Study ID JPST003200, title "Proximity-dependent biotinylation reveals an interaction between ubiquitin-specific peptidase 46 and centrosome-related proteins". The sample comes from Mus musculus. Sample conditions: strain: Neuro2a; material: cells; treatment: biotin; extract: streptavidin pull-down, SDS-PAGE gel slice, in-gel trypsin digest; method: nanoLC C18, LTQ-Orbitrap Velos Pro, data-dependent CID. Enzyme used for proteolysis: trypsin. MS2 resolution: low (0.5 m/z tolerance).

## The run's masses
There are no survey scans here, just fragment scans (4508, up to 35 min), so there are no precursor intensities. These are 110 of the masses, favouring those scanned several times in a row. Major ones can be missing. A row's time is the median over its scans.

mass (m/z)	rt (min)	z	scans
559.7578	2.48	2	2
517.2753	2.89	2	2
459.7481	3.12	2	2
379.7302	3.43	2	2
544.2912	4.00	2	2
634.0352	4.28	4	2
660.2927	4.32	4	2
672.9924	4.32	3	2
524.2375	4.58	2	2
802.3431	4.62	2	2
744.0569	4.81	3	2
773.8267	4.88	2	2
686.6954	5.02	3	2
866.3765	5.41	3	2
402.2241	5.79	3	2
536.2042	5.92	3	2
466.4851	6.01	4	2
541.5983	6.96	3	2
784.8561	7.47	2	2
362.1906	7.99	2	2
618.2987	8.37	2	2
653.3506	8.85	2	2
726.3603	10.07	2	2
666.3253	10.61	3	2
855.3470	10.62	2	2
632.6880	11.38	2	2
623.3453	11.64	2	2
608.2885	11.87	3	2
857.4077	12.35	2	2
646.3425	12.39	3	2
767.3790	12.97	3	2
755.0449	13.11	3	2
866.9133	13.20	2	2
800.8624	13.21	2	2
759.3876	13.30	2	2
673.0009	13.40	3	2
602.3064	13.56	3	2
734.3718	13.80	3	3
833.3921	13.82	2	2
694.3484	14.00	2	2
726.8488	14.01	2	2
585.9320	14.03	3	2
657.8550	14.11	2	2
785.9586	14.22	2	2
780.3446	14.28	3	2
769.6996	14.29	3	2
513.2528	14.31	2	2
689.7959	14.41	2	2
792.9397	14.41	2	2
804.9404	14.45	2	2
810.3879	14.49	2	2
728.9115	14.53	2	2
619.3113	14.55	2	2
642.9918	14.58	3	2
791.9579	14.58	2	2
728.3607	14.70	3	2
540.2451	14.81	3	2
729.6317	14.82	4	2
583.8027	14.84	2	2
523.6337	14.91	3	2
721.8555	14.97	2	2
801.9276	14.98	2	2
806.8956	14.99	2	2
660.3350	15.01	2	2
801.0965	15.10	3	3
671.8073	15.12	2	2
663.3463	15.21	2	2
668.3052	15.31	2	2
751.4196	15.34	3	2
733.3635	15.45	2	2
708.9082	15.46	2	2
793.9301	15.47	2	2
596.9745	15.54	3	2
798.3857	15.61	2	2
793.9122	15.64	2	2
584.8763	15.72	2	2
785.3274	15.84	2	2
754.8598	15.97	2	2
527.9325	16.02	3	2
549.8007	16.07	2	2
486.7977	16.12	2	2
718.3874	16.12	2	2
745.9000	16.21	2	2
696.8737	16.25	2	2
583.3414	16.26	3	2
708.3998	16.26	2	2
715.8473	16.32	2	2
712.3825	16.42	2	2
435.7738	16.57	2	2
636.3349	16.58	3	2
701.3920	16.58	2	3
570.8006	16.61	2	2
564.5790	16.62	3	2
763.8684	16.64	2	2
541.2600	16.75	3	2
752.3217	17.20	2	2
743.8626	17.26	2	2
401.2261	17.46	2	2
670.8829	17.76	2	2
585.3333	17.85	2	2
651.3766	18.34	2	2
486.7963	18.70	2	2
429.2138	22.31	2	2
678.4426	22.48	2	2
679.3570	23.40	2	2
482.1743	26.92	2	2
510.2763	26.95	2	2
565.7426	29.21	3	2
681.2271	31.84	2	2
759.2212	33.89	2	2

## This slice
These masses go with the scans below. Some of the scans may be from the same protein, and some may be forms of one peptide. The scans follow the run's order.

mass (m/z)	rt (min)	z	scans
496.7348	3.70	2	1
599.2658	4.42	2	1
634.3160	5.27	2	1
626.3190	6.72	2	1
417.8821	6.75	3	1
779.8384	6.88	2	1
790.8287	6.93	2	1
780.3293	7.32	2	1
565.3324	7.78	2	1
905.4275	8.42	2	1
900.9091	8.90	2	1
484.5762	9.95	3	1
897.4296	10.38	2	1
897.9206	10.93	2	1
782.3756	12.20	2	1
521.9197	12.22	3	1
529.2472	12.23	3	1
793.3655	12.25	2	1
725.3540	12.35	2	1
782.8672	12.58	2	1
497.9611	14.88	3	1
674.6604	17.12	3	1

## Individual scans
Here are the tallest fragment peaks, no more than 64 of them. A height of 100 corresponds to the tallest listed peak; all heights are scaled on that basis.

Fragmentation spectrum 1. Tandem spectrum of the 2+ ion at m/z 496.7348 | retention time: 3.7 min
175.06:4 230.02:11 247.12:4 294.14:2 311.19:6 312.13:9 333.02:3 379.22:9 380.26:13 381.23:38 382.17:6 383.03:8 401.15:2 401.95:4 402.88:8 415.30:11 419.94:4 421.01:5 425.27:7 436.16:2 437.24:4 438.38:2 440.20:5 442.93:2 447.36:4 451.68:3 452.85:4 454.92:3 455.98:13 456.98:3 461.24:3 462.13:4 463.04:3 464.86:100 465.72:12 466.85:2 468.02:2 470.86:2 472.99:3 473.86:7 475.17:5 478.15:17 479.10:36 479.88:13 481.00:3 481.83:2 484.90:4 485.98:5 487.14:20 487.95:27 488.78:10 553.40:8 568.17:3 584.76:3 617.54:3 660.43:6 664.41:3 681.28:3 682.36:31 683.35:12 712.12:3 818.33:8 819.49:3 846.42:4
Fragment matches:
175.06 y1 +R
312.13 y2 +H
425.27 y3 +L
553.40 y4 +Q
682.36 y5 +E
415.30 y6²⁺ +M(ox)
311.19 b2 +YM(ox)
440.20 b3 +E
568.17 b4 +Q
681.28 b5 +L
818.33 b6 +H
487.95 parent-H2O²⁺
683.35 y5 isotope
819.49 b6 isotope
Interpretation: YM(ox)EQLHR 99%
Protein: Ubiquitin carboxyl-terminal hydrolase 46 (Usp46, P62069)

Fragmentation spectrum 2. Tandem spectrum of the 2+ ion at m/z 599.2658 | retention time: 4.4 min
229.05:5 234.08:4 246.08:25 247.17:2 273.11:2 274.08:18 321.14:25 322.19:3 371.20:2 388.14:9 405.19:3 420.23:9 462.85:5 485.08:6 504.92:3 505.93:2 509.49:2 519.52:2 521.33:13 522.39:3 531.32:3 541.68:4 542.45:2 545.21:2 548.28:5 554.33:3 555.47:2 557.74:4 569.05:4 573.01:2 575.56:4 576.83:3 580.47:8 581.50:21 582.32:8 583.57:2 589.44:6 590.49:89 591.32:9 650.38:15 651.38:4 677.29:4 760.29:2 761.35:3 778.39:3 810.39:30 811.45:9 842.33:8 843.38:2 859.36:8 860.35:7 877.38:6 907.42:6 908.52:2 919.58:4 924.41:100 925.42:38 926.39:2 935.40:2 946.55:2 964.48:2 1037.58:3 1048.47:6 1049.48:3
Fragment matches:
234.08 y2 +SK
321.14 y3 +S
420.23 y4 +V
521.33 y5 +T
650.38 y6 +E
810.39 y7 +C(cam)
924.41 y8 +N
1037.58 y9 +L
274.08 b2 +C(cam)L
388.14 b3 +N
548.28 b4 +C(cam)
677.29 b5 +E
778.39 b6 +T
877.38 b7 +V
964.48 b8 +S
907.42 y8-NH3
371.20 b3-NH3
531.32 b4-NH3
760.29 b6-H2O
761.35 b6-NH3
859.36 b7-H2O
246.08 a2
590.49 parent-H2O²⁺
522.39 y5 isotope
651.38 y6 isotope
811.45 y7 isotope
908.52 y8-NH3 isotope
925.42 y8 isotope
Interpretation: C(cam)LNC(cam)ETVSSK 99%
Protein: Ubiquitin carboxyl-terminal hydrolase 46 (Usp46, P62069)

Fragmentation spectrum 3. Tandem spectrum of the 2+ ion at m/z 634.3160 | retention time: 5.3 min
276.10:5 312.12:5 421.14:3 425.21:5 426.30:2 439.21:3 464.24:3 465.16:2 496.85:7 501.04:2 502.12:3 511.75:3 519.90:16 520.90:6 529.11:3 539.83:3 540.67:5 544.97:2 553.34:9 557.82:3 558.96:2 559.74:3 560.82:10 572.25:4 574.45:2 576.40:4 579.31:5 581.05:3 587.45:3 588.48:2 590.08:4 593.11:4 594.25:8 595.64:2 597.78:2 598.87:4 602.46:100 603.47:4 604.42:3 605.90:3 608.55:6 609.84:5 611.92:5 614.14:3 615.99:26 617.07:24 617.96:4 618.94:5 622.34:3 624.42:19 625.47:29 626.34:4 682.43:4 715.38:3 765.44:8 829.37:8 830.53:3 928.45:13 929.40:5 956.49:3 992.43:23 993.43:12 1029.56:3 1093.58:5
Compared with scan 1, this peptide measures about 275.16 Da heavier. Shared peaks include that scan's y2, y3, y4 and y5. Shifted by that mass: scan 1's b3 to 715.38 (b5 here), b5 to 956.49 (b7 here), b6 to 1093.58 (b8 here).
Fragment matches:
312.12 y2 +HR
425.21 y3 +L
553.34 y4 +Q
682.43 y5 +E
829.37 y6 +M(ox)
992.43 y7 +Y
560.82 y8²⁺ +K
276.10 b2 +FK
439.21 b3 +Y
715.38 b5 +M(ox)E
956.49 b7 +QL
1093.58 b8 +H
421.14 b3-H2O
928.45 a7
625.47 parent-H2O²⁺
830.53 y6 isotope
993.43 y7 isotope
Interpretation: FKYM(ox)EQLHR 99%
Protein: Ubiquitin carboxyl-terminal hydrolase 46 (Usp46, P62069)

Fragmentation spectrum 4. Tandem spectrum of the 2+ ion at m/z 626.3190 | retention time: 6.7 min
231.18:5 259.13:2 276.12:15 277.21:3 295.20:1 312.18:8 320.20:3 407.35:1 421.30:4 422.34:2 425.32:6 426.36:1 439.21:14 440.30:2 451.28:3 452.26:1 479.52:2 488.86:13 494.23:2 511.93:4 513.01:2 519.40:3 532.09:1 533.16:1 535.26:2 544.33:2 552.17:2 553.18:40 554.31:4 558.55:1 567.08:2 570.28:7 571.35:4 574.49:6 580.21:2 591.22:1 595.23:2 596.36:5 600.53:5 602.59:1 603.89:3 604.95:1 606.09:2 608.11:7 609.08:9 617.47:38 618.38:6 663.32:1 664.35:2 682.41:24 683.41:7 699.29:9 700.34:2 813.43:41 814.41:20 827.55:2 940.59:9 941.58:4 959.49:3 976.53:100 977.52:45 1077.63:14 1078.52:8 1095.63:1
Compared with scan 3, this peptide measures about 15.99 Da lighter. Recurring here: that scan's b2, b3, y2, y3 and y5. Shifted by that mass: that scan's b5 to 699.29, b7 to 940.59, b8 to 1077.63, y6 to 813.43, y7 to 976.53.
Fragment matches:
312.18 y2 +HR
425.32 y3 +L
682.41 y5 +EQ
813.43 y6 +M
976.53 y7 +Y
488.86 y7²⁺
276.12 b2 +FK
439.21 b3 +Y
570.28 b4 +M
699.29 b5 +E
940.59 b7 +QL
1077.63 b8 +H
664.35 y5-H2O
959.49 y7-NH3
421.30 b3-H2O
553.18 y4 or y8²⁺
617.47 parent-H2O²⁺
426.36 y3 isotope
440.30 b3 isotope
571.35 b4 isotope
683.41 y5 isotope
700.34 b5 isotope
814.41 y6 isotope
941.58 b7 isotope
977.52 y7 isotope
1078.52 b8 isotope
Interpretation: FKYMEQLHR 99%
Protein: Ubiquitin carboxyl-terminal hydrolase 46 (Usp46, P62069)

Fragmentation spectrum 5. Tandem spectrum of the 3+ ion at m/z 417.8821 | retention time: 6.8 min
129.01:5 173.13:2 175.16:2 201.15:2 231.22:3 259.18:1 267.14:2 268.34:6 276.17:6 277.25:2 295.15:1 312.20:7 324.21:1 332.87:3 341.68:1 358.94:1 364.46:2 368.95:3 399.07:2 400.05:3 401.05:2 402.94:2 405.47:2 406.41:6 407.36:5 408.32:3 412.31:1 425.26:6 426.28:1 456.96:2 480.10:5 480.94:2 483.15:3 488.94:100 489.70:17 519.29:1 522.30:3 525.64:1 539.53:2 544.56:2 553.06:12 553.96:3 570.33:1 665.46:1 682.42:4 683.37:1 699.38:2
Same neutral mass as scan 4, in a different charge state and at about the same time. Recurring here: scan 4's b2, b5, y2, y3, y5 and y7²⁺.
Fragment matches:
312.20 y2 +HR
425.26 y3 +L
682.42 y5 +EQ
488.94 y7²⁺ +YM
553.06 y8²⁺ +K
276.17 b2 +FK
699.38 b5 +YME
426.28 y3 isotope
683.37 y5 isotope
Interpretation: FKYMEQLHR 99%
Protein: Ubiquitin carboxyl-terminal hydrolase 46 (Usp46, P62069)

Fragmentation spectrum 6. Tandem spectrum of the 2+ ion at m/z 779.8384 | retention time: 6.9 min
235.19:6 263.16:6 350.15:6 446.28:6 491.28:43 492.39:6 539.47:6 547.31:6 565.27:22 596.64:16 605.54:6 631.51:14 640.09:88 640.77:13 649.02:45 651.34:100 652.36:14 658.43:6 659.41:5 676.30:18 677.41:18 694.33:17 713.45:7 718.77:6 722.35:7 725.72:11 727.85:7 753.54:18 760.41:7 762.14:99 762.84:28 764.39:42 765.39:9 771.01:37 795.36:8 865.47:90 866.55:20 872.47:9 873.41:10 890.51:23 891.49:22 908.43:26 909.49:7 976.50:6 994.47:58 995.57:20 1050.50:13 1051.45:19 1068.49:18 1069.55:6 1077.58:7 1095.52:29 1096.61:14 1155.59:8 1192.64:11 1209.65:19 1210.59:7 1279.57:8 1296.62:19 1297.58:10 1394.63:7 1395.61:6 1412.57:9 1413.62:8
Fragment matches:
491.28 y4
651.34 y5 +C(cam)
764.39 y6 +L
865.47 y7 +T
994.47 y8 +E
1095.52 y9 +T
1209.65 y10 +N
605.54 y10²⁺
1296.62 y11 +S
649.02 y11²⁺
722.35 y12²⁺ +F
263.16 b2 +DF
350.15 b3 +S
565.27 b5 +NT
694.33 b6 +E
795.36 b7 +T
908.43 b8 +L
1068.49 b9 +C(cam)
1155.59 b10 +S
1412.57 b12 +EQ
976.50 y8-H2O
1077.58 y9-H2O
539.47 y9-H2O²⁺
1192.64 y10-NH3
1279.57 y11-NH3
713.45 y12-H2O²⁺
446.28 b4-H2O
547.31 b5-H2O
676.30 b6-H2O
890.51 b8-H2O
1050.50 b9-H2O
1051.45 b9-NH3
1394.63 b12-H2O
235.19 a2
771.01 parent-H2O²⁺
492.39 y4 isotope
652.36 y5 isotope
765.39 y6 isotope
866.55 y7 isotope
909.49 b8 isotope
995.57 y8 isotope
1069.55 b9 isotope
1096.61 y9 isotope
1210.59 y10 isotope
1297.58 y11 isotope
1413.62 b12 isotope
Interpretation: DFSNTETLC(cam)SEQK 99%
Protein: Ubiquitin carboxyl-terminal hydrolase 46 (Usp46, P62069)

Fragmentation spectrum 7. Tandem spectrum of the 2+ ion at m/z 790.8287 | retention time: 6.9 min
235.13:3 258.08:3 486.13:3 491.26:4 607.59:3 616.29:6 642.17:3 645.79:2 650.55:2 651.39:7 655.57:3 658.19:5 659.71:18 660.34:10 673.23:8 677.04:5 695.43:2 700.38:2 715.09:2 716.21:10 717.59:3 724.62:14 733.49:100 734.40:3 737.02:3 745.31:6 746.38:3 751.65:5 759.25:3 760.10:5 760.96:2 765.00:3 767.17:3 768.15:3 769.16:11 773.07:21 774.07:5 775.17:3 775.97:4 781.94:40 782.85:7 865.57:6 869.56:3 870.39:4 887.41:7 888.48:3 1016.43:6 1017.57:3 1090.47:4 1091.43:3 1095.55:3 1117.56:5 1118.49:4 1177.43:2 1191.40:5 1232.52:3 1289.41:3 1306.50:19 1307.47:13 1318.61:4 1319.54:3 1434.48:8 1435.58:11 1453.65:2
Compared with scan 6, this peptide measures about 21.98 Da heavier. Shared peaks include that scan's y4, y5 and y7. Moved by the same mass: scan 6's b6 to 716.21, b9 to 1090.47, b10 to 1177.43, b12 to 1434.48, y8 to 1016.43.
Fragment matches:
491.26 y4
651.39 y5 +C(cam)
865.57 y7 +TL
1016.43 y8 +E(na)
1117.56 y9 +T
616.29 y10²⁺ +N
1318.61 y11 +S
659.71 y11²⁺
733.49 y12²⁺ +F
716.21 b6
1090.47 b9 +TLC(cam)
1177.43 b10 +S
1306.50 b11 +E
1434.48 b12 +Q
258.08 y2-NH3
724.62 y12-H2O²⁺
1289.41 b11-NH3
235.13 a2
781.94 parent-H2O²⁺
1017.57 y8 isotope
1091.43 b9 isotope
1118.49 y9 isotope
1307.47 b11 isotope
1319.54 y11 isotope
Interpretation: DFSNTETLC(cam)SEQK with a sodium ion in place of a proton (+21.982 Da) (unlocalised) 90%
Protein: Ubiquitin carboxyl-terminal hydrolase 46 (Usp46, P62069)

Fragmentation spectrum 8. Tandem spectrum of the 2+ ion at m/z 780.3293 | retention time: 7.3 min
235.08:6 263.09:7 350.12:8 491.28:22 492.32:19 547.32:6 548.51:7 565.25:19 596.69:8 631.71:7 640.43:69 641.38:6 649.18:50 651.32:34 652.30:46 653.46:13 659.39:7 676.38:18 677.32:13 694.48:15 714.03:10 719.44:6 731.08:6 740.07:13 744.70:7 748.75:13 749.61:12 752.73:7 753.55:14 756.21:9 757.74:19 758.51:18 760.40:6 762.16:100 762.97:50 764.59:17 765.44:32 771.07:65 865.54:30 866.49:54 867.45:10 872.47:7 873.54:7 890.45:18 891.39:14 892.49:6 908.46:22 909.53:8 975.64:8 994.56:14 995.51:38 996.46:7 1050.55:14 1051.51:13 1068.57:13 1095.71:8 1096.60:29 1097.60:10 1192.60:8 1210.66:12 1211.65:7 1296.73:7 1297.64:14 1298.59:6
Against scan 6, this peptide measures about 0.98 Da heavier. Shared peaks include scan 6's b2, b3, b5, b6, b8, b9 and y11²⁺.
Fragment matches:
492.32 y4
652.30 y5 +C(cam)
765.44 y6 +L
866.49 y7 +T
995.51 y8 +E
1096.60 y9 +T
1210.66 y10 +N
1297.64 y11 +S
649.18 y11²⁺
263.09 b2 +DF
350.12 b3 +S
565.25 b5 +NT
694.48 b6 +E
908.46 b8 +TL
1068.57 b9 +C(cam)
1192.60 y10-H2O
640.43 y11-H2O²⁺
714.03 y12-H2O²⁺
547.32 b5-H2O
676.38 b6-H2O
890.45 b8-H2O
1050.55 b9-H2O
235.08 a2
771.07 parent-H2O²⁺
653.46 y5 isotope
867.45 y7 isotope
909.53 b8 isotope
996.46 y8 isotope
1097.60 y9 isotope
1211.65 y10 isotope
1298.59 y11 isotope
Interpretation: DFSNTETLC(cam)SEQ(deam)K 95%
Protein: Ubiquitin carboxyl-terminal hydrolase 46 (Usp46, P62069)

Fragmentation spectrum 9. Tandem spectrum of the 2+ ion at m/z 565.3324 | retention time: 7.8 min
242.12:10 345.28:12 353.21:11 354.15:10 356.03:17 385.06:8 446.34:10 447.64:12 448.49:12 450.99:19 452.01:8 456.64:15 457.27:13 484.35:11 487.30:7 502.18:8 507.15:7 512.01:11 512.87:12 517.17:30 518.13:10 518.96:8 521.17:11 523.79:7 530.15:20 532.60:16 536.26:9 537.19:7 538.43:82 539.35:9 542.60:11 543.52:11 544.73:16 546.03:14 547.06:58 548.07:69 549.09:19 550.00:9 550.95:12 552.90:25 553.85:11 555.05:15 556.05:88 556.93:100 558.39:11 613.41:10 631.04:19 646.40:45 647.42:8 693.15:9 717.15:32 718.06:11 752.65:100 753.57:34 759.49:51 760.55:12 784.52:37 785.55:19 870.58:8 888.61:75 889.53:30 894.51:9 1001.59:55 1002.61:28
Fragment matches:
345.28 y3 +VAR
446.34 y4 +T
646.40 y6 +EA
759.49 y7 +L
888.61 y8 +E
1001.59 y9 +L
242.12 b2 +KL
484.35 b4 +EL
613.41 b5 +E
353.21 b3-H2O
556.05 parent-H2O²⁺
647.42 y6 isotope
760.55 y7 isotope
889.53 y8 isotope
1002.61 y9 isotope
Interpretation: KLELEATVAR 99%
Protein: HAUS augmin-like complex subunit 5 (Haus5, Q9D786)

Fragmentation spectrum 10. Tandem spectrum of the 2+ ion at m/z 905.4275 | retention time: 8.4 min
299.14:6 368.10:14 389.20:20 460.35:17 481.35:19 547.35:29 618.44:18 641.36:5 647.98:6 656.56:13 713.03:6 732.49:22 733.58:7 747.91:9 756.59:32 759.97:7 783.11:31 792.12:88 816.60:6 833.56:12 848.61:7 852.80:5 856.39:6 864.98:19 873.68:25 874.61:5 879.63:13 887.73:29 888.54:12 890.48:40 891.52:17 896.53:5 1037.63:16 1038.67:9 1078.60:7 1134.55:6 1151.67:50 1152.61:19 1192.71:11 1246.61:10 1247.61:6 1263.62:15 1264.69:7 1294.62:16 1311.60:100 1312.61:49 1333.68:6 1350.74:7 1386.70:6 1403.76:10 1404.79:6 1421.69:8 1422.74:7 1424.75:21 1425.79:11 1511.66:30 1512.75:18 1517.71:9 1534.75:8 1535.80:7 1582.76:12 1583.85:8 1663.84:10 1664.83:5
Fragment matches:
389.20 y3 +LEK
460.35 y4 +A
547.35 y5 +S
618.44 y6 +A
732.49 y7 +N
833.56 y8 +T
890.48 y9 +G
1037.63 y10 +M(ox)
1151.67 y11 +N
1311.60 y12 +C(cam)
656.56 y12²⁺
1424.75 y13 +I
713.03 y13²⁺
1511.66 y14 +S
756.59 y14²⁺
1582.76 y15 +A
792.12 y15²⁺
848.61 y16²⁺ +I
299.14 b3 +NIA
1078.60 b10
1192.71 b11 +N
1263.62 b12 +A
1350.74 b13 +S
1421.69 b14 +A
1534.75 b15 +L
1663.84 b16 +E
816.60 y8-NH3
1134.55 y11-NH3
1294.62 y12-NH3
783.11 y15-H2O²⁺
481.35 b5-H2O
641.36 b6-H2O
1246.61 b12-NH3
1333.68 b13-NH3
1403.76 b14-H2O
1517.71 b15-NH3
896.53 parent-H2O²⁺
733.58 y7 isotope
891.52 y9 isotope
1038.67 y10 isotope
1152.61 y11 isotope
1247.61 b12-NH3 isotope
1264.69 b12 isotope
1312.61 y12 isotope
1422.74 b14 isotope
1425.79 y13 isotope
1512.75 y14 isotope
1535.80 b15 isotope
1583.85 y15 isotope
1664.83 b16 isotope
Interpretation: NIASIC(cam)NM(ox)GTNASALEK 99%
Protein: Ubiquitin carboxyl-terminal hydrolase 46 (Usp46, P62069)

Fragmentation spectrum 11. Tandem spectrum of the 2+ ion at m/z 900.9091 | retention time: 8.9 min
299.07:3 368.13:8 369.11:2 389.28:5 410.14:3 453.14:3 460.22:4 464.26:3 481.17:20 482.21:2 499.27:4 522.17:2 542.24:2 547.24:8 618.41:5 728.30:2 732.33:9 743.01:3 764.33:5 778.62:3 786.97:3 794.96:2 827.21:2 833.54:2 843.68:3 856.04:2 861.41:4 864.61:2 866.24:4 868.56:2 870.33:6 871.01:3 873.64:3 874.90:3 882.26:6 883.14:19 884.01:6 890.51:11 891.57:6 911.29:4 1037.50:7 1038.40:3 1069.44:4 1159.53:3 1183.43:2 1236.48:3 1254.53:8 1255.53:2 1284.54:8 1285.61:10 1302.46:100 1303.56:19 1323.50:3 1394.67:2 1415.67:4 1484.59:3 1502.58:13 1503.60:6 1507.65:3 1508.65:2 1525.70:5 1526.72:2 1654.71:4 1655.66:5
Compared with scan 10, the neutral mass is about 9.04 Da lighter. Shared peaks include that scan's y3, y4, y5, y6, y7, y8, y9 and y10. Shifted by that mass: that scan's b10 to 1069.44, b11 to 1183.43, b12 to 1254.53, b15 to 1525.70, b16 to 1654.71.
Fragment matches:
389.28 y3 +LEK
460.22 y4 +A
547.24 y5 +S
618.41 y6 +A
732.33 y7 +N
833.54 y8 +T
890.51 y9 +G
1037.50 y10 +M(ox)
1302.46 y12 +C(triox)N
1415.67 y13 +I
1502.58 y14 +S
299.07 b3 +NIA
499.27 b5 +SI
764.33 b7 +C(triox)N
911.29 b8 +M(ox)
1069.44 b10 +GT
1183.43 b11 +N
1254.53 b12 +A
1525.70 b15 +SAL
1654.71 b16 +E
1284.54 y12-H2O
1285.61 y12-NH3
1484.59 y14-H2O
368.13 b4-H2O
481.17 b5-H2O
1236.48 b12-H2O
1323.50 b13-H2O
1394.67 b14-H2O
1507.65 b15-H2O
891.57 y9 isotope
1038.40 y10 isotope
1255.53 b12 isotope
1303.56 y12 isotope
1503.60 y14 isotope
1526.72 b15 isotope
1655.66 b16 isotope
Interpretation: NIASIC(triox)NM(ox)GTNASALEK 90%
Protein: Ubiquitin carboxyl-terminal hydrolase 46 (Usp46, P62069)

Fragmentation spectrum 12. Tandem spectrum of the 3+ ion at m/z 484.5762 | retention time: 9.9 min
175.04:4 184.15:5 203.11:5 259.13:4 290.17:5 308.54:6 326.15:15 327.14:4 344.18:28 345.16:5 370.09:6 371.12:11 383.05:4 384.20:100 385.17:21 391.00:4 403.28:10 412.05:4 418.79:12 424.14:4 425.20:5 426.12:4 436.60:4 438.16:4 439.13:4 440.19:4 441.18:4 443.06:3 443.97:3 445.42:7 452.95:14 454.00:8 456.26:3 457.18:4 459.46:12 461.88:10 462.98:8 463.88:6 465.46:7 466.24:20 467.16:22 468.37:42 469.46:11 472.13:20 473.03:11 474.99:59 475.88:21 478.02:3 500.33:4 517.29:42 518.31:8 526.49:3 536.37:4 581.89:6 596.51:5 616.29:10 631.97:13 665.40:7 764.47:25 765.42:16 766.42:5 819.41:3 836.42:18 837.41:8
Fragment matches:
290.17 y2 +DR
403.28 y3 +L
517.29 y4 +N
616.29 y5 +V
344.18 y6²⁺ +A
445.42 y8²⁺ +SD
596.51 y11²⁺ +NTS
326.15 b6²⁺
836.42 b8 +DA
418.79 b8²⁺
468.37 b9²⁺ +V
581.89 b11²⁺ +NL
819.41 b8-NH3
459.46 b9-H2O²⁺
518.31 y4 isotope
837.41 b8 isotope
Interpretation: LFNTSSDAVNLDR 99%
Protein: Ubiquitin carboxyl-terminal hydrolase 46 (Usp46, P62069)

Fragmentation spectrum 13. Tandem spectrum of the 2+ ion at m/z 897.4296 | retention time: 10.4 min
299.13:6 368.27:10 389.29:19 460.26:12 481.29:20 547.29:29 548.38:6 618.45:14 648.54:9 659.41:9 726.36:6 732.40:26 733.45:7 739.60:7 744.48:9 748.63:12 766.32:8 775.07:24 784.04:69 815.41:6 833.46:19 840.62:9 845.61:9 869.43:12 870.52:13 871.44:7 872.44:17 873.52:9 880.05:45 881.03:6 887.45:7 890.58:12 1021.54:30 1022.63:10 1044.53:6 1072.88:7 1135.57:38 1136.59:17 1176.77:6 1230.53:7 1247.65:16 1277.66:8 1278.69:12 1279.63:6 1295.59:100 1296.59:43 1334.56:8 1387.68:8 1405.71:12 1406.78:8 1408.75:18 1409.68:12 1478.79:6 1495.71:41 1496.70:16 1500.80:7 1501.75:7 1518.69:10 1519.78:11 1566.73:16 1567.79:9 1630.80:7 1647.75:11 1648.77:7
Against scan 10, this peptide measures about 16.00 Da lighter. The peaks in common include scan 10's b3, y3, y4, y5, y6, y7, y8 and y9. Shifted by that mass: that scan's b12 to 1247.65, b13 to 1334.56, b14 to 1405.71, b15 to 1518.69, b16 to 1647.75.
Fragment matches:
389.29 y3 +LEK
460.26 y4 +A
547.29 y5 +S
618.45 y6 +A
732.40 y7 +N
833.46 y8 +T
890.58 y9 +G
1021.54 y10 +M
1135.57 y11 +N
1295.59 y12 +C(cam)
648.54 y12²⁺
1408.75 y13 +I
1495.71 y14 +S
748.63 y14²⁺
1566.73 y15 +A
784.04 y15²⁺
840.62 y16²⁺ +I
299.13 b3 +NIA
659.41 b6 +SIC(cam)
1247.65 b12
1334.56 b13 +S
1405.71 b14 +A
1518.69 b15 +L
1647.75 b16 +E
815.41 y8-H2O
872.44 y9-H2O
1277.66 y12-H2O
1478.79 y14-NH3
739.60 y14-H2O²⁺
775.07 y15-H2O²⁺
368.27 b4-H2O
481.29 b5-H2O
887.45 b8-NH3
1044.53 b10-H2O
1230.53 b12-NH3
1387.68 b14-H2O
1500.80 b15-H2O
1630.80 b16-NH3
548.38 y5 isotope
733.45 y7 isotope
873.52 y9-H2O isotope
1022.63 y10 isotope
1136.59 y11 isotope
1296.59 y12 isotope
1406.78 b14 isotope
1409.68 y13 isotope
1496.70 y14 isotope
1519.78 b15 isotope
1567.79 y15 isotope
1648.77 b16 isotope
Interpretation: NIASIC(cam)NMGTNASALEK 99%
Protein: Ubiquitin carboxyl-terminal hydrolase 46 (Usp46, P62069)

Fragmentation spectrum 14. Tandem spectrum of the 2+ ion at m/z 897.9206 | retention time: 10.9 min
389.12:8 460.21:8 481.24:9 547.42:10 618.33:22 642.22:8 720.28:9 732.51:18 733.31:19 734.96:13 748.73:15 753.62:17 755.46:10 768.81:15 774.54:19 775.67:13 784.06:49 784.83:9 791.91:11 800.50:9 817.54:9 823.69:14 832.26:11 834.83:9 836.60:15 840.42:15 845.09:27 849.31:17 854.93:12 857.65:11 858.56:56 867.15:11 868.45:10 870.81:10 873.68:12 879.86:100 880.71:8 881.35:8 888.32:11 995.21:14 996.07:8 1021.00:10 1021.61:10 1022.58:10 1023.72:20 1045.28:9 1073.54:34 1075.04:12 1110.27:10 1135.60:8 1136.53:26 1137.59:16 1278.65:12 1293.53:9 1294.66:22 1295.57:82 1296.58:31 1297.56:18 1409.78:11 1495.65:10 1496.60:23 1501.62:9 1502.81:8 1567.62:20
Fragment matches:
389.12 y3 +LEK
460.21 y4 +A
547.42 y5 +S
618.33 y6 +A
733.31 y7 +N(deam)
1136.53 y11
1496.60 y14 +SIC(cam)
1567.62 y15 +A
784.06 y15²⁺
481.24 b5-H2O
642.22 b6-NH3
1501.62 b15-H2O
1137.59 y11 isotope
1502.81 b15-H2O isotope
Interpretation: NIASIC(cam)NMGTN(deam)ASALEK 45%; else NIASIC(cam)N(deam)MGTNASALEK 45%; else N(deam)IASIC(cam)NMGTNASALEK 5%
Protein: Ubiquitin carboxyl-terminal hydrolase 46 (Usp46, P62069)

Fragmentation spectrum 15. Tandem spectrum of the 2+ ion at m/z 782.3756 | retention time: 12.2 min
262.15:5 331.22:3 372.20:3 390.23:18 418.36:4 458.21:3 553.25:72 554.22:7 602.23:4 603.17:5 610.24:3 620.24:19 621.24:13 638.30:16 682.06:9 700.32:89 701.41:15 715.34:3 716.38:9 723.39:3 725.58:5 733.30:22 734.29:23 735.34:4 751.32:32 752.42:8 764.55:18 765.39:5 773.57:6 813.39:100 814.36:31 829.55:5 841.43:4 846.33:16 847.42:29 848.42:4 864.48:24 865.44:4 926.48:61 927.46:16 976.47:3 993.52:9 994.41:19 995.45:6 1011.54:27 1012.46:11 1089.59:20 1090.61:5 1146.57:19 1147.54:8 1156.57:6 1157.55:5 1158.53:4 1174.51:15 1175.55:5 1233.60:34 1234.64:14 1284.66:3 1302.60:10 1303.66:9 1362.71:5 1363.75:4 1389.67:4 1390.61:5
Fragment matches:
262.15 y2 +SR
390.23 y3 +Q
553.25 y4 +Y
700.32 y5 +F
813.39 y6 +L
926.48 y7 +I
1089.59 y8 +Y
1146.57 y9 +G
1233.60 y10 +S
1362.71 y11 +E
682.06 y11²⁺
725.58 y12²⁺ +S
331.22 b3 +NSE
638.30 b6 +SGY
751.32 b7 +I
864.48 b8 +L
1011.54 b9 +F
1174.51 b10 +Y
1302.60 b11 +Q
1389.67 b12 +S
372.20 y3-H2O
716.38 y12-H2O²⁺
458.21 b5-NH3
620.24 b6-H2O
733.30 b7-H2O
734.29 b7-NH3
846.33 b8-H2O
847.42 b8-NH3
993.52 b9-H2O
994.41 b9-NH3
1156.57 b10-H2O
1284.66 b11-H2O
610.24 a6
723.39 a7
773.57 parent-H2O²⁺
554.22 y4 isotope
701.41 y5 isotope
735.34 b7-NH3 isotope
752.42 b7 isotope
814.36 y6 isotope
848.42 b8-NH3 isotope
865.44 b8 isotope
927.46 y7 isotope
995.45 b9-NH3 isotope
1012.46 b9 isotope
1090.61 y8 isotope
1147.54 y9 isotope
1175.55 b10 isotope
1234.64 y10 isotope
1303.66 b11 isotope
1363.75 y11 isotope
Interpretation: NSESGYILFYQSR 99%
Protein: Ubiquitin carboxyl-terminal hydrolase 46 (Usp46, P62069) (or a close relative)

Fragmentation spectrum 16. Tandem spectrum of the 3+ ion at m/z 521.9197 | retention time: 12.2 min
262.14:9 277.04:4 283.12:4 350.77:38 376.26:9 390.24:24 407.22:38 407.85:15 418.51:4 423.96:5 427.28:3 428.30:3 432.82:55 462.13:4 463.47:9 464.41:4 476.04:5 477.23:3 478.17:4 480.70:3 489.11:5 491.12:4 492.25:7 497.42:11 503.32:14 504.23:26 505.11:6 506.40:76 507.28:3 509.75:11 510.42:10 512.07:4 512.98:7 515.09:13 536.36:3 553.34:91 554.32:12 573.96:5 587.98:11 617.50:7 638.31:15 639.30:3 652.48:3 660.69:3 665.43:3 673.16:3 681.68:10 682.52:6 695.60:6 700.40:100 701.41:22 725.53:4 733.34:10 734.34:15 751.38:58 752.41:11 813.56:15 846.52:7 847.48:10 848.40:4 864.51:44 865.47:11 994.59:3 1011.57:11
The same neutral mass as scan 15, in a different charge state and at about the same time. The peaks in common include scan 15's b8, b9, y2, y3, y4, y5, y6 and y12²⁺.
Fragment matches:
262.14 y2 +SR
390.24 y3 +Q
553.34 y4 +Y
700.40 y5 +F
350.77 y5²⁺
813.56 y6 +L
407.22 y6²⁺
573.96 y9²⁺ +GYI
617.50 y10²⁺ +S
725.53 y12²⁺ +SE
638.31 b6
751.38 b7 +I
376.26 b7²⁺
864.51 b8 +L
432.82 b8²⁺
1011.57 b9 +F
506.40 b9²⁺
587.98 b10²⁺ +Y
733.34 b7-H2O
734.34 b7-NH3
847.48 b8-NH3
497.42 b9-H2O²⁺
554.32 y4 isotope
639.30 b6 isotope
701.41 y5 isotope
752.41 b7 isotope
848.40 b8-NH3 isotope
865.47 b8 isotope
Interpretation: NSESGYILFYQSR 99%
Protein: Ubiquitin carboxyl-terminal hydrolase 46 (Usp46, P62069) (or a close relative)

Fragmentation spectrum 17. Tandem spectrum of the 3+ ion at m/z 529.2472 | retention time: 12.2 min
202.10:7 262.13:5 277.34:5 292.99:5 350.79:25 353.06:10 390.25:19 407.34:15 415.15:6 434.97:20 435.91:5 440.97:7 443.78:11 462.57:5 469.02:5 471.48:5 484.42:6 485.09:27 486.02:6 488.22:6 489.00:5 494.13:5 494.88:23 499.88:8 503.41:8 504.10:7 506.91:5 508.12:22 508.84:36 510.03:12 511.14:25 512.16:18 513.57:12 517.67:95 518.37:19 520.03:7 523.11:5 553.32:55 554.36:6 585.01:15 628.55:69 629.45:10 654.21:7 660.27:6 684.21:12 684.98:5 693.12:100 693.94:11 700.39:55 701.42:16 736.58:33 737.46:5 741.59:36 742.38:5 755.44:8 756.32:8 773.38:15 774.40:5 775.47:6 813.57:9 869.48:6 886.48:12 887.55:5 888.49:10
Against scan 16, this peptide measures about 21.98 Da heavier. The peaks in common include scan 16's y2, y3, y4, y5, y5²⁺, y6 and y6²⁺. Moved by the same mass, divided by the ion's charge: scan 16's b6 to 660.27, b7 to 773.38, b8 to 886.48, b8²⁺ to 443.78, b9²⁺ to 517.67.
Fragment matches:
262.13 y2 +SR
390.25 y3 +Q
553.32 y4 +Y
700.39 y5 +F
350.79 y5²⁺
813.57 y6 +L
407.34 y6²⁺
693.12 y11²⁺
736.58 y12²⁺ +S
202.10 b2 +NS
353.06 b3 +E(na)
660.27 b6 +SGY
773.38 b7 +I
886.48 b8 +L
443.78 b8²⁺
517.67 b9²⁺ +F
756.32 b7-NH3
434.97 b8-H2O²⁺
554.36 y4 isotope
701.42 y5 isotope
774.40 b7 isotope
887.55 b8 isotope
Interpretation: NSESGYILFYQSR and a sodium ion in place of a proton (+21.982 Da), position not fixed by the fragments 90%
Protein: Ubiquitin carboxyl-terminal hydrolase 46 (Usp46, P62069) (or a close relative)

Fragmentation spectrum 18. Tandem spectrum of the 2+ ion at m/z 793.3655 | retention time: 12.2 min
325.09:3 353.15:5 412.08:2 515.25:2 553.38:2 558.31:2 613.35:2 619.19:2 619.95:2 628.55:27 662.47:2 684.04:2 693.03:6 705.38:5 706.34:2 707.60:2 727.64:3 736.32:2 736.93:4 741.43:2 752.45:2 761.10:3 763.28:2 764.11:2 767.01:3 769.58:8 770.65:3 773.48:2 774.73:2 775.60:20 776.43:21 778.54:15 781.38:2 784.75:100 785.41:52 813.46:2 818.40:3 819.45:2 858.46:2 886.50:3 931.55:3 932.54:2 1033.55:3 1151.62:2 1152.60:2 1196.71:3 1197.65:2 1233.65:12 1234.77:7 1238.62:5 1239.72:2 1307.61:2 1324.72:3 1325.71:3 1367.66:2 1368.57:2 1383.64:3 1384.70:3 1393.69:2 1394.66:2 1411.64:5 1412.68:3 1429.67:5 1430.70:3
Same neutral mass as scan 17, at another charge and at about the same time. Recurring here: that scan's b3, b8 and y11²⁺.
Fragment matches:
1233.65 y10
1384.70 y11 +E(na)
693.03 y11²⁺
353.15 b3 +NSE(na)
886.50 b8
1033.55 b9 +F
1196.71 b10 +Y
1324.72 b11 +Q
1411.64 b12 +S
1393.69 b12-H2O
1394.66 b12-NH3
325.09 a3
1383.64 a12
784.75 parent-H2O²⁺
1197.65 b10 isotope
1234.77 y10 isotope
1325.71 b11 isotope
1412.68 b12 isotope
Interpretation: NSESGYILFYQSR, carrying a sodium ion in place of a proton (+21.982 Da) at an undetermined site 90%
Protein: Ubiquitin carboxyl-terminal hydrolase 46 (Usp46, P62069) (or a close relative)

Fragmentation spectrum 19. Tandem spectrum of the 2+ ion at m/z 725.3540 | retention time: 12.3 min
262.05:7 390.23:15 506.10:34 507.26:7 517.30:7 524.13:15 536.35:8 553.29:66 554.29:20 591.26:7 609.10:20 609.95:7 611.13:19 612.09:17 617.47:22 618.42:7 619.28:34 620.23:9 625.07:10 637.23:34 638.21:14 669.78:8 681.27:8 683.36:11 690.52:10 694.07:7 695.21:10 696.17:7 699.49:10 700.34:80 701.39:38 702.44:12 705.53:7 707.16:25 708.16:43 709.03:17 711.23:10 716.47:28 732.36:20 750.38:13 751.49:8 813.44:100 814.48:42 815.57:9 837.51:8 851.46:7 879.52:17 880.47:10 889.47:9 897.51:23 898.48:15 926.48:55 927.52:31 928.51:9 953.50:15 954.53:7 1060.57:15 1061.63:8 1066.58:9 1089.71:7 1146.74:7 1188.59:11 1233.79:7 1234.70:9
Relative to scan 15, this peptide measures about 114.04 Da lighter. Shared peaks include scan 15's y2, y3, y4, y5, y6, y7, y8 and y9. Moved by the same mass: that scan's b6 to 524.13 (b5 here), b7 to 637.23 (b6 here), b8 to 750.38 (b7 here), b9 to 897.51 (b8 here), b10 to 1060.57 (b9 here).
Fragment matches:
262.05 y2 +SR
390.23 y3 +Q
553.29 y4 +Y
700.34 y5 +F
813.44 y6 +L
926.48 y7 +I
1089.71 y8 +Y
1146.74 y9 +G
617.47 y10²⁺ +S
524.13 b5
637.23 b6 +I
750.38 b7 +L
897.51 b8 +F
1060.57 b9 +Y
1188.59 b10 +Q
683.36 y5-NH3
506.10 b5-H2O
619.28 b6-H2O
732.36 b7-H2O
879.52 b8-H2O
716.47 parent-H2O²⁺
507.26 b5-H2O isotope
554.29 y4 isotope
620.23 b6-H2O isotope
638.21 b6 isotope
701.39 y5 isotope
751.49 b7 isotope
814.48 y6 isotope
880.47 b8-H2O isotope
898.48 b8 isotope
927.52 y7 isotope
1061.63 b9 isotope
Interpretation: SESGYILFYQSR 99%
Protein: Ubiquitin carboxyl-terminal hydrolase 46 (Usp46, P62069) (or a close relative)

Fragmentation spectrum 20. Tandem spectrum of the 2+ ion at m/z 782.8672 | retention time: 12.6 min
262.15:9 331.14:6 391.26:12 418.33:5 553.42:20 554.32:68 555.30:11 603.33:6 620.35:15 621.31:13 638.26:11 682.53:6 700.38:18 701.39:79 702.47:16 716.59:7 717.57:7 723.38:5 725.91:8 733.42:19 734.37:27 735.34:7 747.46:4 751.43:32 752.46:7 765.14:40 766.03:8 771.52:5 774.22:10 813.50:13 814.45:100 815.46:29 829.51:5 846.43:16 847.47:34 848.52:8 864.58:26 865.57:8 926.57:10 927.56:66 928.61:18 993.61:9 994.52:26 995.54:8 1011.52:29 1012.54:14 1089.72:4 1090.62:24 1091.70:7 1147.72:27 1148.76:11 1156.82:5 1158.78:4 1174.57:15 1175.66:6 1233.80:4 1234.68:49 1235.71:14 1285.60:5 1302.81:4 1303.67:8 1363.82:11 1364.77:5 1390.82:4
Compared with scan 16, this peptide measures about 0.98 Da heavier. Recurring here: that scan's b6, b7, b8, b9, y2 and y12²⁺.
Fragment matches:
262.15 y2 +SR
391.26 y3 +Q(deam)
554.32 y4 +Y
701.39 y5 +F
814.45 y6 +L
927.56 y7 +I
1090.62 y8 +Y
1147.72 y9 +G
1234.68 y10 +S
1363.82 y11 +E
682.53 y11²⁺
725.91 y12²⁺ +S
331.14 b3 +NSE
418.33 b4 +S
638.26 b6 +GY
751.43 b7 +I
864.58 b8 +L
1011.52 b9 +F
1174.57 b10 +Y
1303.67 b11 +Q(deam)
1390.82 b12 +S
620.35 b6-H2O
733.42 b7-H2O
734.37 b7-NH3
846.43 b8-H2O
847.47 b8-NH3
993.61 b9-H2O
994.52 b9-NH3
1285.60 b11-H2O
723.38 a7
774.22 parent-H2O²⁺
555.30 y4 isotope
702.47 y5 isotope
735.34 b7-NH3 isotope
752.46 b7 isotope
815.46 y6 isotope
848.52 b8-NH3 isotope
865.57 b8 isotope
928.61 y7 isotope
995.54 b9-NH3 isotope
1012.54 b9 isotope
1091.70 y8 isotope
1148.76 y9 isotope
1175.66 b10 isotope
1235.71 y10 isotope
1364.77 y11 isotope
Interpretation: NSESGYILFYQ(deam)SR 98%
Protein: Ubiquitin carboxyl-terminal hydrolase 46 (Usp46, P62069) (or a close relative)

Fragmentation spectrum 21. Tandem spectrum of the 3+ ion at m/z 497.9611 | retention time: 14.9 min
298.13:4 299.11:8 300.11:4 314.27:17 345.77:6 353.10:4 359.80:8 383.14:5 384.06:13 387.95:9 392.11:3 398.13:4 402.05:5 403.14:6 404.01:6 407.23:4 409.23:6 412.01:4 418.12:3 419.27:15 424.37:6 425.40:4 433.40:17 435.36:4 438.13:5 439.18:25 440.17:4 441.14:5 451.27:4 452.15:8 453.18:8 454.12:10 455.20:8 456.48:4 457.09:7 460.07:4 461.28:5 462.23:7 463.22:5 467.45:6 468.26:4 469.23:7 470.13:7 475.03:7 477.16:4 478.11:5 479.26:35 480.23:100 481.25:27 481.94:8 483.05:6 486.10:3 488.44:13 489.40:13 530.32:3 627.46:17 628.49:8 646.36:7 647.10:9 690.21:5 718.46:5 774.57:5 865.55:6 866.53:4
Fragment matches:
530.32 y4
627.46 y5 +P
314.27 y5²⁺
774.57 y6 +F
387.95 y6²⁺
718.46 b6
865.55 b7 +F
433.40 b7²⁺
481.94 b8²⁺ +P
628.49 y5 isotope
866.53 b7 isotope
Interpretation: LSYRVVFPLELR 90%
Protein: Ubiquitin carboxyl-terminal hydrolase 46 (Usp46, P62069) (or a close relative)

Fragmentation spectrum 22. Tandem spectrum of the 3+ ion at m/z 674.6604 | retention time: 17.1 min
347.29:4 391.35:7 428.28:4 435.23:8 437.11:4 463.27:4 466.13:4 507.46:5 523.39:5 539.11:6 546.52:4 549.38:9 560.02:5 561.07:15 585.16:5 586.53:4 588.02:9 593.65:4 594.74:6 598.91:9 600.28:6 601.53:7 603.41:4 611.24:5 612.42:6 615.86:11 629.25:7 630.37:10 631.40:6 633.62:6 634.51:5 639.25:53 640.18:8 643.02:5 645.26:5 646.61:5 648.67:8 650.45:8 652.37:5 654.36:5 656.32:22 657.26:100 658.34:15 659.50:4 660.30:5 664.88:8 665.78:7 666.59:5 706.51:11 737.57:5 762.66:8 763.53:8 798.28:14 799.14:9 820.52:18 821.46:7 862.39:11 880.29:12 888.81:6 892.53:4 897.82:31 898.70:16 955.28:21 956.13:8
Fragment matches:
347.29 y3 +ISK
549.38 y5 +SD
650.45 y6 +T
763.53 y7 +L
820.52 y8 +G
798.28 y14²⁺
862.39 y15²⁺ +Q
897.82 y16²⁺ +A
955.28 y17²⁺ +D
428.28 b4
612.42 b6 +AI
892.53 b8 +E(na)E
630.37 y11²⁺ or b11²⁺
821.46 y8 isotope
Interpretation: IDAQAIEEFYGLTSDISK with a sodium ion in place of a proton (+21.982 Da) (unlocalised) 90%
Protein: Ubiquitin carboxyl-terminal hydrolase 46 (Usp46, P62069) (or a close relative)

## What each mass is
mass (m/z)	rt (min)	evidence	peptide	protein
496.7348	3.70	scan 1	YM(ox)EQLHR	Usp46
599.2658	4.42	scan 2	C(cam)LNC(cam)ETVSSK	Usp46
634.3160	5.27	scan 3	FKYM(ox)EQLHR	Usp46
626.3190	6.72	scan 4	FKYMEQLHR	Usp46
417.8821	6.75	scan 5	FKYMEQLHR	Usp46
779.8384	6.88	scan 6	DFSNTETLC(cam)SEQK	Usp46
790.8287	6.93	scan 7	DFSNTETLC(cam)SEQK, carrying a sodium ion in place of a proton (+21.982 Da) at an undetermined site	Usp46
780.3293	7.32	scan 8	DFSNTETLC(cam)SEQ(deam)K	Usp46
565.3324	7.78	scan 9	KLELEATVAR	Haus5
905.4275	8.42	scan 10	NIASIC(cam)NM(ox)GTNASALEK	Usp46
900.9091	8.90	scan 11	NIASIC(triox)NM(ox)GTNASALEK	Usp46
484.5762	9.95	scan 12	LFNTSSDAVNLDR	Usp46
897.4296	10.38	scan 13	NIASIC(cam)NMGTNASALEK	Usp46
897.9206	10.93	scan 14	NIASIC(cam)NMGTN(deam)ASALEK (site uncertain)	Usp46
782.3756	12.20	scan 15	NSESGYILFYQSR	Usp46 (or a close relative)
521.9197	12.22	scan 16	NSESGYILFYQSR	Usp46 (or a close relative)
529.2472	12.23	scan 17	NSESGYILFYQSR with a sodium ion in place of a proton (+21.982 Da) (unlocalised)	Usp46 (or a close relative)
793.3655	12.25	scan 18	NSESGYILFYQSR with a sodium ion in place of a proton (+21.982 Da); the site is not settled	Usp46 (or a close relative)
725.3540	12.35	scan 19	SESGYILFYQSR	Usp46 (or a close relative)
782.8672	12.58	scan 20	NSESGYILFYQ(deam)SR	Usp46 (or a close relative)
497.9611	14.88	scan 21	LSYRVVFPLELR	Usp46 (or a close relative)
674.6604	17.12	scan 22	IDAQAIEEFYGLTSDISK with a sodium ion in place of a proton (+21.982 Da); the site is not settled	Usp46 (or a close relative)

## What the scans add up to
- Scans 1, 2, 3, 4, 5, 6, 7, 8, 10, 11, 12, 13, 14, 15, 16, 17, 18, 19, 20, 21 and 22: 10 peptides of Ubiquitin carboxyl-terminal hydrolase 46 (Usp46, P62069). These scans cover residues 5-21, 182-191, 214-226, 258-266, 270-294 and 335-365 of its 366 residues. 4 of the peptides could also come from a close relative.